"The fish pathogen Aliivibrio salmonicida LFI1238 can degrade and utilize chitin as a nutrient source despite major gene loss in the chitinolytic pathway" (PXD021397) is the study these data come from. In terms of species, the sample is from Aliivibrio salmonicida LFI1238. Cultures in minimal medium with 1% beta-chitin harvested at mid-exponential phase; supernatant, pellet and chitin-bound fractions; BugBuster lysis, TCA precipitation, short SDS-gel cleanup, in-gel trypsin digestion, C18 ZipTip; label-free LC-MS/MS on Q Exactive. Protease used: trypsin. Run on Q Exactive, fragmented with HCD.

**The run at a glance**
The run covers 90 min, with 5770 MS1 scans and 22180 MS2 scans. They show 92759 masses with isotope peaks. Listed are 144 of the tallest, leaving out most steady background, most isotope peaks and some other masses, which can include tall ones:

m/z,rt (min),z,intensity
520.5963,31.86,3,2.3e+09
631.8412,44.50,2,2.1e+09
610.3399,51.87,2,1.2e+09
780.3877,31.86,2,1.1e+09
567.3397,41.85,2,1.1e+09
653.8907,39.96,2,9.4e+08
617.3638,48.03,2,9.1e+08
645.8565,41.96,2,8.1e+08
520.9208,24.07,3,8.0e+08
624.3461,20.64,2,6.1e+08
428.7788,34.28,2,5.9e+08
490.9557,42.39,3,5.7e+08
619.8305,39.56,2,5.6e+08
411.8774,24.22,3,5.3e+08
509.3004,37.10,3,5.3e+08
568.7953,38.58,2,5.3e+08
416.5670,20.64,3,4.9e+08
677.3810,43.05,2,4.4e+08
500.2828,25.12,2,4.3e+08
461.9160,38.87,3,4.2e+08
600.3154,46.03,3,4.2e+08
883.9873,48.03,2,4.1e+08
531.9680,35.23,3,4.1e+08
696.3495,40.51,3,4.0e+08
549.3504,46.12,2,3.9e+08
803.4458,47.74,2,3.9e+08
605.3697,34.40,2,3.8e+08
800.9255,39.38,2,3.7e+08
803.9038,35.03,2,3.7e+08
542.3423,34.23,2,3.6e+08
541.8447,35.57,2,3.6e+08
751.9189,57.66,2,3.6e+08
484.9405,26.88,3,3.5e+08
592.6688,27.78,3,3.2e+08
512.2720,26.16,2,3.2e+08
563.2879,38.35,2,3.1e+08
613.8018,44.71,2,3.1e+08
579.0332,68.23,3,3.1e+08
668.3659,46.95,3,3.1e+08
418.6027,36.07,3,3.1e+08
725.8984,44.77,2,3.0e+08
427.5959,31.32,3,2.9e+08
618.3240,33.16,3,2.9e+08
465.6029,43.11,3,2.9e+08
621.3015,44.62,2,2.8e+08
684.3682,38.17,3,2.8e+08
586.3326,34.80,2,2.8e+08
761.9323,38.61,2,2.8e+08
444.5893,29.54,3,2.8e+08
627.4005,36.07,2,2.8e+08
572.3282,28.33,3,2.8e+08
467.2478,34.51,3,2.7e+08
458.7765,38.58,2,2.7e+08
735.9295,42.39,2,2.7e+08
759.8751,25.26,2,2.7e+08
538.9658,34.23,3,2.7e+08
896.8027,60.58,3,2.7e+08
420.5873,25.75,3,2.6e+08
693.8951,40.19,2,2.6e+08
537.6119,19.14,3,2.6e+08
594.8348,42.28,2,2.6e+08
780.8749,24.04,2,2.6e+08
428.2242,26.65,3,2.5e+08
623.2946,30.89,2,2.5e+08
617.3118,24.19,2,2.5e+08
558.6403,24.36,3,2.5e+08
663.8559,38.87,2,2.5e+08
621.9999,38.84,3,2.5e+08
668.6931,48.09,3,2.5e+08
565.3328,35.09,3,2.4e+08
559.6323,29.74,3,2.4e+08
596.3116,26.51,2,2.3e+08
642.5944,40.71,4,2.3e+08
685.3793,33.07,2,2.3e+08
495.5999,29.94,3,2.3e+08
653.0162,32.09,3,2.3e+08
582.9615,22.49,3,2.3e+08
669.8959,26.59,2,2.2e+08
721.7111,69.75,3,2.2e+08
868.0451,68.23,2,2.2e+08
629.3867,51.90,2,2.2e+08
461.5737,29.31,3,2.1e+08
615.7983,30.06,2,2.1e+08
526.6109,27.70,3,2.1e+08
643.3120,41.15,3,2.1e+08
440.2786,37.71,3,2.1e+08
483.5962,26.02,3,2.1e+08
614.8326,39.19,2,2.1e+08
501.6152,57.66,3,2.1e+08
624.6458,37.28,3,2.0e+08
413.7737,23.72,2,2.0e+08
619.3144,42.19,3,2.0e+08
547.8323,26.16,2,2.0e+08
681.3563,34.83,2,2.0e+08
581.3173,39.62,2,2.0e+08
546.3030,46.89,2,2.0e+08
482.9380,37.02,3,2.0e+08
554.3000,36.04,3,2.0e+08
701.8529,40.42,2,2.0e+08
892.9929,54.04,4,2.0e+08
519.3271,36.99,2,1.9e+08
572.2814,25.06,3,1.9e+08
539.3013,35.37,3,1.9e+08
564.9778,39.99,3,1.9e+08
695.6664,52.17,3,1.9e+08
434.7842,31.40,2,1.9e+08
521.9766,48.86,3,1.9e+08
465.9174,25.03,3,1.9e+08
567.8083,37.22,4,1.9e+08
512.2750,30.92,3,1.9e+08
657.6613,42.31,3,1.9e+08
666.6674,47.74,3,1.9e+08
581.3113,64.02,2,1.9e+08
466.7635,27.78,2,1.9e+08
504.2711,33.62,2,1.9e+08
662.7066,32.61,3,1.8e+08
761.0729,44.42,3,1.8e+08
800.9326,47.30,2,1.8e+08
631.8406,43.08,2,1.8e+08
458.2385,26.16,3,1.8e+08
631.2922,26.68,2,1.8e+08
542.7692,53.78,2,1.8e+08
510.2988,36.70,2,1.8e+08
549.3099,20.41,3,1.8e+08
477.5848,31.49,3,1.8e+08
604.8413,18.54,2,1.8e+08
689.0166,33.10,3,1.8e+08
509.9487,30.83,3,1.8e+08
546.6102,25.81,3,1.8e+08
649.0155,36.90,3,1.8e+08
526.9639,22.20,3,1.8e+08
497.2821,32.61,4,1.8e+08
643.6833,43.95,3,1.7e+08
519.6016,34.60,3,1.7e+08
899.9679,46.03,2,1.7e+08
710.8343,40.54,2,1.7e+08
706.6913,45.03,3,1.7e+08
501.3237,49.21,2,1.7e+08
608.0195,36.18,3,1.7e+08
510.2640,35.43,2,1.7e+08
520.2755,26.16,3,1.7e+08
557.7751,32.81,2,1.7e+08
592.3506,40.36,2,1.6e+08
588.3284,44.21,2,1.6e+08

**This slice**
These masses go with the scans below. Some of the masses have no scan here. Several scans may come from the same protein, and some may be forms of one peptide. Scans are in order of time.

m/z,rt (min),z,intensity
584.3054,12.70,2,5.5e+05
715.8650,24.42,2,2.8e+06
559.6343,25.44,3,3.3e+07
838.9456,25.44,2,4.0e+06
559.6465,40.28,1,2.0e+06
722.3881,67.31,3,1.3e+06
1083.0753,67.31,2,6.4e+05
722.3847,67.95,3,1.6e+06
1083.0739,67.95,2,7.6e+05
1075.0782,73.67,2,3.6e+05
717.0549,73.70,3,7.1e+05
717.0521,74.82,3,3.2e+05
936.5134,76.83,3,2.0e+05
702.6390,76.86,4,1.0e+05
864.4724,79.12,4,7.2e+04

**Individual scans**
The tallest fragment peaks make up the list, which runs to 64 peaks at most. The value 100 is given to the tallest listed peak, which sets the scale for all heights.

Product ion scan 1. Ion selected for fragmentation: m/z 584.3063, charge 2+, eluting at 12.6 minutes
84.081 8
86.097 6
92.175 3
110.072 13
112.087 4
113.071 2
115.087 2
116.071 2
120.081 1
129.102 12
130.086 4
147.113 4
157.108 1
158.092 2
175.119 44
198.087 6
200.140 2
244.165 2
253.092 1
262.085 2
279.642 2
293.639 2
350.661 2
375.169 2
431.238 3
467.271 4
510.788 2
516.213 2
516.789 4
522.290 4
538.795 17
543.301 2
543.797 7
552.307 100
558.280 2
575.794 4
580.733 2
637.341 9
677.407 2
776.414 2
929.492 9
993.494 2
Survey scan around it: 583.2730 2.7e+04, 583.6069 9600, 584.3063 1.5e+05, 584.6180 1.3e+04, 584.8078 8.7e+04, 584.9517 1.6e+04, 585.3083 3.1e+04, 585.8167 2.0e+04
Peak labels:
  175.12 y_1 +R
  637.34 y_5
  510.79 y_8^2 +NIR
  262.09 b_2 +M[+15.9949]N
  375.17 b_3 +I
  993.49 b_8
  157.11 y_1-H2O
  158.09 y_1-NH3
  776.41 y_6-NH3
  198.09 b_2-CH4SO
  467.27 b_4-CH4SO
  677.41 b_6-CH4SO
  929.49 b_8-CH4SO
  552.31 precursor-CH4SO^2
  575.79 precursor-NH3^2
  86.10 Imm-L/I
  110.07 Imm-H
  112.09 Imm-R-NH3
What it could be:
1) M[+15.9949]NIRPLHDR | very strong
From: Co-chaperonin GroES (groES, B6ENX1)

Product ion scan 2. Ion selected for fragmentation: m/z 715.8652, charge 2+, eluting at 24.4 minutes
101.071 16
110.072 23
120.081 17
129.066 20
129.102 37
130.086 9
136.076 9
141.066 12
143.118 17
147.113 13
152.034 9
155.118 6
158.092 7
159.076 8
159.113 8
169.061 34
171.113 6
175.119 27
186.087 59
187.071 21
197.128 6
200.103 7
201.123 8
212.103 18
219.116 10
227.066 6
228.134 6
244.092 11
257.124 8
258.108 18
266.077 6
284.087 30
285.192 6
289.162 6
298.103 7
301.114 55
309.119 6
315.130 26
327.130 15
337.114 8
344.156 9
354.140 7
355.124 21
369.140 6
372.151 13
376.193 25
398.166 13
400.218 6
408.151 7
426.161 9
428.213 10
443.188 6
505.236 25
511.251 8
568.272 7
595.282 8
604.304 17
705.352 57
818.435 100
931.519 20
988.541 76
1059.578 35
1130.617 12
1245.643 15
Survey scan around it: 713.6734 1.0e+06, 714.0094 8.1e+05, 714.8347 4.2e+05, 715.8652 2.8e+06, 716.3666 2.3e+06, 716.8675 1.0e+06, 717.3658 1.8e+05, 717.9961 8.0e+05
Peak labels:
  175.12 y_1 +R
  289.16 y_2 +N
  376.19 y_3 +S
  505.24 y_4 +E
  604.30 y_5 +V
  705.35 y_6 +T
  818.44 y_7 +I
  931.52 y_8 +I
  988.54 y_9 +G
  1059.58 y_10 +A
  1130.62 y_11 +A
  1245.64 y_12 +D
  186.09 b_2 +GQ
  301.11 b_3 +D
  372.15 b_4 +A
  443.19 b_5 +A
  169.06 b_2-NH3
  284.09 b_3-NH3
  354.14 b_4-H2O
  355.12 b_4-NH3
  426.16 b_5-NH3
  595.28 b_7-H2O
  158.09 a_2
  344.16 a_4
  129.07 int(AG)
  143.12 int(GI-CO)
  159.08 int(DA-CO)
  171.11 int(GI)
  187.07 int(DA)
  200.10 int(AAG)
  201.12 int(TV)
  244.09 int(QD)
  258.11 int(DAA)
  315.13 int(QDA)
  101.07 Imm-Q
What it could be:
1) GQDAAGIITVESNR | very strong
From: Amidophosphoribosyltransferase (purF, B6EIX1)

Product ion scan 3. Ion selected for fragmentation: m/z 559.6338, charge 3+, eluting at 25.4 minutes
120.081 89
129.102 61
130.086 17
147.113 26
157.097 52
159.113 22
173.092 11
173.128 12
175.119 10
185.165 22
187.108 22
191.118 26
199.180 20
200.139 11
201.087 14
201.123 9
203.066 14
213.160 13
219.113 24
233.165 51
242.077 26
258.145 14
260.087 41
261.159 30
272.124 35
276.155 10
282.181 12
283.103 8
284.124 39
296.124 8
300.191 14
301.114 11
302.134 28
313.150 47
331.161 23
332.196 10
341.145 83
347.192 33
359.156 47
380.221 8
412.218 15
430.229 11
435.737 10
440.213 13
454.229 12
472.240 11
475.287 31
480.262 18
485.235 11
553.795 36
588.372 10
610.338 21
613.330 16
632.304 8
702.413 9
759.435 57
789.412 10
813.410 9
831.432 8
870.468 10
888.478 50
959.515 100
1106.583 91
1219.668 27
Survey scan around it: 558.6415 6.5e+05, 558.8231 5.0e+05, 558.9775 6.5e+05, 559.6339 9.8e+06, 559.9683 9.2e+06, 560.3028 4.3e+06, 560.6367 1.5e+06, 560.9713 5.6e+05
Peak labels:
  147.11 y_1 +K
  276.16 y_2 +E
  347.19 y_3 +A
  475.29 y_4 +K
  588.37 y_5 +I
  702.41 y_6 +N
  759.44 y_7 +G
  380.22 y_7^2
  888.48 y_8 +E
  959.52 y_9 +A
  480.26 y_9^2
  1106.58 y_10 +F
  553.80 y_10^2
  1219.67 y_11 +I
  610.34 y_11^2
  157.10 b_2 +VG
  272.12 b_3 +D
  359.16 b_4 +S
  789.41 b_8
  130.09 y_1-NH3
  258.15 y_2-H2O
  870.47 y_8-H2O
  435.74 y_8-H2O^2
  341.15 b_4-H2O
  440.21 b_5-H2O
  129.10 a_2
  331.16 a_4
  159.11 int(SV-CO)
  173.09 int(AE-CO)
  185.17 int(VI-CO)
  187.11 int(SV)
  191.12 int(FA-CO)
  200.14 int(KA)
  201.09 int(AE)
  203.07 int(DS)
  213.16 int(VI)
  219.11 int(FA)
  233.17 int(IF-CO)
  242.08 int(GDS-H2O)
  260.09 int(GDS)
  261.16 int(IF)
  282.18 int(SVI-H2O)
  283.10 int(EGN-H2O)
  284.12 int(DSV-H2O)
  300.19 int(SVI)
  301.11 int(EGN)
  302.13 int(DSV)
  332.20 int(IFA)
  120.08 Imm-F
What it could be:
1) VGDSVIFAEGNIKAEK | very strong
From: Co-chaperonin GroES (groES, B6ENX1)

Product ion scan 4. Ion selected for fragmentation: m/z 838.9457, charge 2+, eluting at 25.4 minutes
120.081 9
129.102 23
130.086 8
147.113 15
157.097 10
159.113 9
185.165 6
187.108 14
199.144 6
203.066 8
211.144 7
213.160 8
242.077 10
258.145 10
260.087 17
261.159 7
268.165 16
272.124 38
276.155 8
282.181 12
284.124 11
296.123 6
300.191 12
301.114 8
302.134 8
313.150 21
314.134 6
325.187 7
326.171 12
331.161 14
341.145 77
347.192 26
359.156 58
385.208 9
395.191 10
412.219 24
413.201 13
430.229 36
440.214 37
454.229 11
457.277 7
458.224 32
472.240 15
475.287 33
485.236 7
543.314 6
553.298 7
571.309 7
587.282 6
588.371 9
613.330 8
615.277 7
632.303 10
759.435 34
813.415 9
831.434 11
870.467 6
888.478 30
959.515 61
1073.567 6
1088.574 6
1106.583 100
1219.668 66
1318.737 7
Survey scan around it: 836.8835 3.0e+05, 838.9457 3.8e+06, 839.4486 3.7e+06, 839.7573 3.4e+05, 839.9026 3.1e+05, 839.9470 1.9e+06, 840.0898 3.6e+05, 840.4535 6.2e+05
The same neutral mass as scan 3, at another charge and at about the same time. The peaks in common include that scan's y_3, y_4, y_5, y_7, y_8, y_9, y_10 and y_11.
Peak labels:
  147.11 y_1 +K
  276.16 y_2 +E
  347.19 y_3 +A
  475.29 y_4 +K
  588.37 y_5 +I
  759.44 y_7 +GN
  888.48 y_8 +E
  959.52 y_9 +A
  1106.58 y_10 +F
  1219.67 y_11 +I
  1318.74 y_12 +V
  157.10 b_2 +VG
  272.12 b_3 +D
  359.16 b_4 +S
  458.22 b_5 +V
  571.31 b_6 +I
  130.09 y_1-NH3
  258.15 y_2-H2O
  457.28 y_4-H2O
  870.47 y_8-H2O
  1088.57 y_10-H2O
  341.15 b_4-H2O
  440.21 b_5-H2O
  553.30 b_6-H2O
  129.10 a_2
  331.16 a_4
  430.23 a_5
  543.31 a_6
  159.11 int(SV-CO)
  185.17 int(VI-CO)
  187.11 int(SV)
  203.07 int(DS)
  213.16 int(VI)
  242.08 int(GDS-H2O)
  260.09 int(GDS)
  261.16 int(IF)
  282.18 int(SVI-H2O)
  284.12 int(DSV-H2O)
  300.19 int(SVI)
  301.11 int(EGN)
  302.13 int(DSV)
  120.08 Imm-F
What it could be:
1) VGDSVIFAEGNIKAEK | very strong
From: Co-chaperonin GroES (groES, B6ENX1)

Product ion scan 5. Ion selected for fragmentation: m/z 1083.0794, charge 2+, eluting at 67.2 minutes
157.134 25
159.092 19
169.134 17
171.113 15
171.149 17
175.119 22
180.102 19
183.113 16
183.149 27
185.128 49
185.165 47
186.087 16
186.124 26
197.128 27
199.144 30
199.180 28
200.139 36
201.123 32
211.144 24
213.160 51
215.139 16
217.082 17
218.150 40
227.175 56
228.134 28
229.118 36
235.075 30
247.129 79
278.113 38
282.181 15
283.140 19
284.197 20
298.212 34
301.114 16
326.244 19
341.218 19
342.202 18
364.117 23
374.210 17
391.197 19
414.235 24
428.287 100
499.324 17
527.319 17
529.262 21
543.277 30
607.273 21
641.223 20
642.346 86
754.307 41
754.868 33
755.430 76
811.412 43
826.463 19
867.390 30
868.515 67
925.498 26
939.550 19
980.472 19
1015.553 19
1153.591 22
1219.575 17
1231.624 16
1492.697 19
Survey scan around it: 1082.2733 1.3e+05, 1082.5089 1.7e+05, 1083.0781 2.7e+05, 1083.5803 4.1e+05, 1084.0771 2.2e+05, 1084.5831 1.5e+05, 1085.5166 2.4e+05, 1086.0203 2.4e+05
Peak labels:
  247.13 y_2 +VE
  229.12 b_2 +ID
  414.24 b_4 +GK
  543.28 b_5 +E
  642.35 b_6 +V
  755.43 b_7 +L
  868.52 b_8 +I
  1015.55 b_9 +M[+15.9949]
  1231.62 b_11 +SE
  754.87 b_13^2 +YN
  811.41 b_14^2 +I
  342.20 y_3-H2O
  201.12 a_2
  284.20 int(AIV)
  298.21 int(ILA)
  326.24 int(VLI)
  341.22 int(NIL)
  364.12 int(M[+15.9949]SE)
  374.21 int(LIM[+15.9949])
  391.20 int(YNI)
What it could be:
1) IDGKEVLIM[+15.9949]SEYNILAIVE | very strong
From: Co-chaperonin GroES (groES, B6ENX1)

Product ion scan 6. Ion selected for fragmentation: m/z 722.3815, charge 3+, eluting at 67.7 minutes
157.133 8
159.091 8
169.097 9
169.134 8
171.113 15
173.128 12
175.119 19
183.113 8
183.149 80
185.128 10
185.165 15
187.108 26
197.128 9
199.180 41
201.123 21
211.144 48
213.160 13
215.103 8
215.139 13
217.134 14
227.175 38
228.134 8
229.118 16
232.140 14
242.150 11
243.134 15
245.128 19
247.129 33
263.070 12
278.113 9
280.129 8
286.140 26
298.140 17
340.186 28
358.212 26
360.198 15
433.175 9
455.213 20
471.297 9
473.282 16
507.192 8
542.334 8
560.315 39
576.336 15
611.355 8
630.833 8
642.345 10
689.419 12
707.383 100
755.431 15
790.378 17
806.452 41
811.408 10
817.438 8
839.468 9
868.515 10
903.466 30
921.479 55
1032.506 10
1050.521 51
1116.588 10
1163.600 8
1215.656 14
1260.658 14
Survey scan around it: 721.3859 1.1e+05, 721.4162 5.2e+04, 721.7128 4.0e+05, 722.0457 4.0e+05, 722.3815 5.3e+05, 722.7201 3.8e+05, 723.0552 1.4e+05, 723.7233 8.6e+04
The same neutral mass as scan 5, in a different charge state and at about the same time. The peaks in common include scan 5's b_2, b_6, b_7, b_8, b_14^2 and y_2.
Peak labels:
  247.13 y_2 +VE
  229.12 b_2 +ID
  286.14 b_3 +G
  642.35 b_6 +KEV
  755.43 b_7 +L
  868.52 b_8 +I
  811.41 b_14^2
  903.47 b_16^2 +LA
  201.12 a_2
What it could be:
1) IDGKEVLIM[+15.9949]SEYNILAIVE | strong
From: Co-chaperonin GroES (groES, B6ENX1)

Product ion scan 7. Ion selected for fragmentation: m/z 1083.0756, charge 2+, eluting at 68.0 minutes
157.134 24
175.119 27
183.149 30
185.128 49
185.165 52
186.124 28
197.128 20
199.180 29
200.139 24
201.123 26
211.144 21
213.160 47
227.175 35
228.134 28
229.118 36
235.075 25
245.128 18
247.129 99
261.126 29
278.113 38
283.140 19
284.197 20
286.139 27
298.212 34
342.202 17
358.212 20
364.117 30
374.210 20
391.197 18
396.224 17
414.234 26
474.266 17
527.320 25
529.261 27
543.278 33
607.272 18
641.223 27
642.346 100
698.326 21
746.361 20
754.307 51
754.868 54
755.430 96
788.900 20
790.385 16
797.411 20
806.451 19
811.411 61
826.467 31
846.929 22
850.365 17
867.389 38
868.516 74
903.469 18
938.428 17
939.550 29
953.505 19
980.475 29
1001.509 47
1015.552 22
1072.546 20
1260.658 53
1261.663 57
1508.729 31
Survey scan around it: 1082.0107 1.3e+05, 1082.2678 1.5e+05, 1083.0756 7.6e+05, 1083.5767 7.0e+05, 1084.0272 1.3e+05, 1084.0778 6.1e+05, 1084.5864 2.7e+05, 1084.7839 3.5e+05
Same precursor as scan 5. The peaks in common include scan 5's b_5, b_6, b_7, b_8, b_9, b_13^2, b_14^2 and y_2.
Peak labels:
  247.13 y_2 +VE
  229.12 b_2 +ID
  286.14 b_3 +G
  414.23 b_4 +K
  543.28 b_5 +E
  642.35 b_6 +V
  755.43 b_7 +L
  868.52 b_8 +I
  1015.55 b_9 +M[+15.9949]
  1508.73 b_13
  754.87 b_13^2
  811.41 b_14^2 +I
  903.47 b_16^2 +LA
  342.20 y_3-H2O
  396.22 b_4-H2O
  746.36 b_13-NH3^2
  201.12 a_2
  284.20 int(AIV)
  298.21 int(ILA)
  364.12 int(M[+15.9949]SE)
  374.21 int(LIM[+15.9949])
  391.20 int(YNI)
What it could be:
1) IDGKEVLIM[+15.9949]SEYNILAIVE | very strong
From: Co-chaperonin GroES (groES, B6ENX1)

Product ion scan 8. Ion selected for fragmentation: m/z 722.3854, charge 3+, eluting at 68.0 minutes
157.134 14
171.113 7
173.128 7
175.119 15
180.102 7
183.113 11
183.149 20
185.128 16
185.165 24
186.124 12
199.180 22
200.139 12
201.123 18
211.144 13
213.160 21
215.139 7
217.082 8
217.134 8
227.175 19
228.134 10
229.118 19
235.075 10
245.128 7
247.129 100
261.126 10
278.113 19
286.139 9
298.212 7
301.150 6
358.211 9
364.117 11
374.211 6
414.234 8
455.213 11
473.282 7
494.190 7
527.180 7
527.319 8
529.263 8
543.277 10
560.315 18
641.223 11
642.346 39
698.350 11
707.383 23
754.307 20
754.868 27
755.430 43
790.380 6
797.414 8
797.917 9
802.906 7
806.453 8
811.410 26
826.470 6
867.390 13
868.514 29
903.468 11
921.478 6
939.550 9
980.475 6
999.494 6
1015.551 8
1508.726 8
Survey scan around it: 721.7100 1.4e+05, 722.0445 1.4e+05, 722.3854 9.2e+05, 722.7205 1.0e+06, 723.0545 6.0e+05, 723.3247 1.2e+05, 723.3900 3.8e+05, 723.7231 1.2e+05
Same neutral mass as scan 7, at another charge and at about the same time. Recurring here: that scan's b_7, b_8, b_9, b_13, b_13^2, b_14^2, b_16^2 and y_2.
Peak labels:
  247.13 y_2 +VE
  229.12 b_2 +ID
  286.14 b_3 +G
  414.23 b_4 +K
  543.28 b_5 +E
  642.35 b_6 +V
  755.43 b_7 +L
  868.51 b_8 +I
  1015.55 b_9 +M[+15.9949]
  1508.73 b_13
  754.87 b_13^2
  811.41 b_14^2 +I
  903.47 b_16^2 +LA
  201.12 a_2
  298.21 int(ILA)
  301.15 int(DGK)
  364.12 int(M[+15.9949]SE)
  374.21 int(LIM[+15.9949])
  473.28 int(VLIM[+15.9949])
  494.19 int(SEYN)
  527.18 int(M[+15.9949]SEY)
What it could be:
1) IDGKEVLIM[+15.9949]SEYNILAIVE | very strong
From: Co-chaperonin GroES (groES, B6ENX1)

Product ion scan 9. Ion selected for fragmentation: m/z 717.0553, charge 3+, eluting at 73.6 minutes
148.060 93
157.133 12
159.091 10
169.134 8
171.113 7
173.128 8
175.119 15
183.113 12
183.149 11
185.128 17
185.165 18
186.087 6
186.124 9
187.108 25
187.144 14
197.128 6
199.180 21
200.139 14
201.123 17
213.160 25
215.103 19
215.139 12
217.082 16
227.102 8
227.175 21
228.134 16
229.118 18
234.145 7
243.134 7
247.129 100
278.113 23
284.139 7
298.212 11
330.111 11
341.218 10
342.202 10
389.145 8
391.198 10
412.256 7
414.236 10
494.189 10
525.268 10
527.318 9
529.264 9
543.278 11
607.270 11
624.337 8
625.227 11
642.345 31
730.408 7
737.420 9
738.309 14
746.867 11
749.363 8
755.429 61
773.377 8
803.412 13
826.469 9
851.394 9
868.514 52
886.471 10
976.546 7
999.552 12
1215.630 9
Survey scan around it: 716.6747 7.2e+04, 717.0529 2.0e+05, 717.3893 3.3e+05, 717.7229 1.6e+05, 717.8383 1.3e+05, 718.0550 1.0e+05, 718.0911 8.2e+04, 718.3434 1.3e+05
Relative to scan 6, this peptide measures about 15.98 Da lighter. The peaks in common include that scan's b_2, b_6, b_7, b_8 and y_2. Moved by the same mass, divided by the ion's charge: scan 6's b_14^2 to 803.41.
Peak labels:
  148.06 y_1 +E
  247.13 y_2 +V
  229.12 b_2 +ID
  414.24 b_4 +GK
  543.28 b_5 +E
  642.35 b_6 +V
  755.43 b_7 +L
  868.51 b_8 +I
  999.55 b_9 +M
  1215.63 b_11 +SE
  746.87 b_13^2 +YN
  803.41 b_14^2 +I
  342.20 y_3-H2O
  525.27 b_5-H2O
  624.34 b_6-H2O
  737.42 b_7-H2O
  886.47 b_16-H2O^2
  201.12 a_2
  157.13 int(LA-CO)
  185.13 int(LA)
  185.17 int(VL-CO)
  186.12 int(GK)
  199.18 int(LI-CO)
  200.14 int(NI-CO)
  213.16 int(VL)
  217.08 int(SE)
  227.18 int(LI)
  228.13 int(NI)
  278.11 int(YN)
  298.21 int(ILA)
  341.22 int(NIL)
  391.20 int(YNI)
  412.26 int(NILA)
  494.19 int(SEYN)
What it could be:
1) IDGKEVLIMSEYNILAIVE | very strong
From: Co-chaperonin GroES (groES, B6ENX1)

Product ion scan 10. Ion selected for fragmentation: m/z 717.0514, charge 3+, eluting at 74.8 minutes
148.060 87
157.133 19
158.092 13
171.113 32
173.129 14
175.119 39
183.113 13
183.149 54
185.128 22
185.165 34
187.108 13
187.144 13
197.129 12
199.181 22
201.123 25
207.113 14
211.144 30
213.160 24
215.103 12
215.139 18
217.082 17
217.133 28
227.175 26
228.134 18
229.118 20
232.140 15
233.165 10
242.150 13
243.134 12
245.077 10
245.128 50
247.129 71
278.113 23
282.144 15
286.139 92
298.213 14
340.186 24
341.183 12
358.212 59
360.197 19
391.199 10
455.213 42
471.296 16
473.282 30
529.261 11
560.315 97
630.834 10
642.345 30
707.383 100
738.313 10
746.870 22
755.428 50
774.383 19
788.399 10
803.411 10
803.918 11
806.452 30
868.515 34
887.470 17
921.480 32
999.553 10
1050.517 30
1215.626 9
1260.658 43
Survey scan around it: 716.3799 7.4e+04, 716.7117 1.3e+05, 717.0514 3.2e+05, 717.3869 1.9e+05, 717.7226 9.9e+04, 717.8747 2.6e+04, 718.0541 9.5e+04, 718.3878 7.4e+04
The same precursor as scan 9. The peaks in common include that scan's b_7, b_8, b_9, b_11, b_13^2, b_14^2, y_1 and y_2.
Peak labels:
  148.06 y_1 +E
  247.13 y_2 +V
  229.12 b_2 +ID
  286.14 b_3 +G
  642.35 b_6 +KEV
  755.43 b_7 +L
  868.52 b_8 +I
  999.55 b_9 +M
  1215.63 b_11 +SE
  746.87 b_13^2 +YN
  803.41 b_14^2 +I
  201.12 a_2
  298.21 int(ILA)
  391.20 int(YNI)
  803.92 b_14^2 13C
What it could be:
1) IDGKEVLIMSEYNILAIVE | very strong
From: Co-chaperonin GroES (groES, B6ENX1)

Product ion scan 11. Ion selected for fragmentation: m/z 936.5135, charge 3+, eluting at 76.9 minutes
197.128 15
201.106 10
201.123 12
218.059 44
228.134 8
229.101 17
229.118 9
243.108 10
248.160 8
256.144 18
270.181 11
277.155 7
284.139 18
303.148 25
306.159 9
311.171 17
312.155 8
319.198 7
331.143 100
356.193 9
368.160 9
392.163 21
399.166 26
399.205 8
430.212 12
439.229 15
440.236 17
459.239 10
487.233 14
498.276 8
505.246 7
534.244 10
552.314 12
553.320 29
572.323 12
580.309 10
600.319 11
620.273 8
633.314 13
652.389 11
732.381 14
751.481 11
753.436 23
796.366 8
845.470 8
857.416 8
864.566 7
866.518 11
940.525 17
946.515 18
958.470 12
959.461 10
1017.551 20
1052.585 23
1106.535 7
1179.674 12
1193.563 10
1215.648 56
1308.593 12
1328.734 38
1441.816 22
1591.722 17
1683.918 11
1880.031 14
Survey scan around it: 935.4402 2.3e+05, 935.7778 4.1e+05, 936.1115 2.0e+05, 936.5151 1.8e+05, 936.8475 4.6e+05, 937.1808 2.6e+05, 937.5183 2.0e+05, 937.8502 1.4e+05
Peak labels:
  440.24 y_3 +QHR
  553.32 y_4 +L
  652.39 y_5 +V
  753.44 y_6 +T
  866.52 y_7 +L
  1052.59 y_9 +DA
  1215.65 y_10 +Y
  1328.73 y_11 +I
  1441.82 y_12 +L
  1683.92 y_14 +NQ
  1880.03 y_16 +PV
  940.53 y_16^2
  218.06 b_2 +C[+57.0215]G
  331.14 b_3 +I
  430.21 b_4 +V
  487.23 b_5 +G
  600.32 b_6 +I
  1017.55 y_18-H2O^2
  303.15 a_3
  459.24 a_5
  572.32 a_6
  197.13 int(PV)
  201.12 int(TV)
  228.13 int(VGA)
  243.11 int(NQ)
  270.18 int(GIV)
  277.16 int(IY)
  311.17 int(PVN)
  356.19 int(NQL)
  439.23 int(PVNQ)
  552.31 int(PVNQL)
What it could be:
1) C[+57.0215]GIVGIVGATPVNQLIYDALTVLQHR | very strong
From: Amidophosphoribosyltransferase (purF, B6EIX1)

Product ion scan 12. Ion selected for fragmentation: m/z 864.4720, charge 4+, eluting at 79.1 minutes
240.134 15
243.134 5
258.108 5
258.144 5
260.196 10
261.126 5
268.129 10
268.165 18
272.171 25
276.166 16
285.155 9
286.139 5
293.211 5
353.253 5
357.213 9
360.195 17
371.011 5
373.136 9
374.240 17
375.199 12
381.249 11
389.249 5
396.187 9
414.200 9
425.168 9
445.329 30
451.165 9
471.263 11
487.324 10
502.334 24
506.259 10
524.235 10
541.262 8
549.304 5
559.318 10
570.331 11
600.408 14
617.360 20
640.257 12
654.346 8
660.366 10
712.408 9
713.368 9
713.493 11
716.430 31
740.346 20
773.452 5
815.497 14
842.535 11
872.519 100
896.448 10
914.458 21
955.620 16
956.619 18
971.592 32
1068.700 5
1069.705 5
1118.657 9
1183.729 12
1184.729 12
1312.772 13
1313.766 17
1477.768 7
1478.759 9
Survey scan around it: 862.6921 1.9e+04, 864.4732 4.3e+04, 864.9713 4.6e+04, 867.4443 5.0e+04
Peak labels: nothing assigned
What it could be: no peptide assigned
Seems to contain ions of: QTETVLGANPLIM[+15.9949]VLPIGIEDDFVGVVDLLTR, 4+, precursor 864.22. Ions: y_2 276.17, y_3 389.25, y_4 502.33, y_5 617.36, y_6 716.43, y_7 815.50, y_8 872.52, b_9 914.46, y_9 971.59, y_10 1118.66

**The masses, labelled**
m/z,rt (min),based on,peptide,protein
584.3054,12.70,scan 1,M[+15.9949]NIRPLHDR,groES
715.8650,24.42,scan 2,GQDAAGIITVESNR,purF
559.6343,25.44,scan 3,VGDSVIFAEGNIKAEK,groES
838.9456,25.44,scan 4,VGDSVIFAEGNIKAEK,groES
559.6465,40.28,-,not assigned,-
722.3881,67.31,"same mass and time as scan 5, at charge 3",IDGKEVLIM[+15.9949]SEYNILAIVE,groES
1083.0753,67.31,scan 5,IDGKEVLIM[+15.9949]SEYNILAIVE,groES
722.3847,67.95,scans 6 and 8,IDGKEVLIM[+15.9949]SEYNILAIVE,groES
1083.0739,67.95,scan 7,IDGKEVLIM[+15.9949]SEYNILAIVE,groES
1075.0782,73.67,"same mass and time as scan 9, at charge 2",IDGKEVLIMSEYNILAIVE,groES
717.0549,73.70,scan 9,IDGKEVLIMSEYNILAIVE,groES
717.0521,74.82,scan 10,IDGKEVLIMSEYNILAIVE,groES
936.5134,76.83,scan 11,C[+57.0215]GIVGIVGATPVNQLIYDALTVLQHR,purF
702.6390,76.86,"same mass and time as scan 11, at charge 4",C[+57.0215]GIVGIVGATPVNQLIYDALTVLQHR,purF
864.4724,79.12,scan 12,not assigned,-

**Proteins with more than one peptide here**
- Scans 1, 3, 4, 5, 6, 7, 8, 9 and 10: 3 peptides of Co-chaperonin GroES (groES, B6ENX1). These scans cover residues 1-9 and 61-95 of its 95 residues.
- Scans 2 and 11: 2 peptides of Amidophosphoribosyltransferase (purF, B6EIX1). These scans cover residues 2-41 of its 504 residues.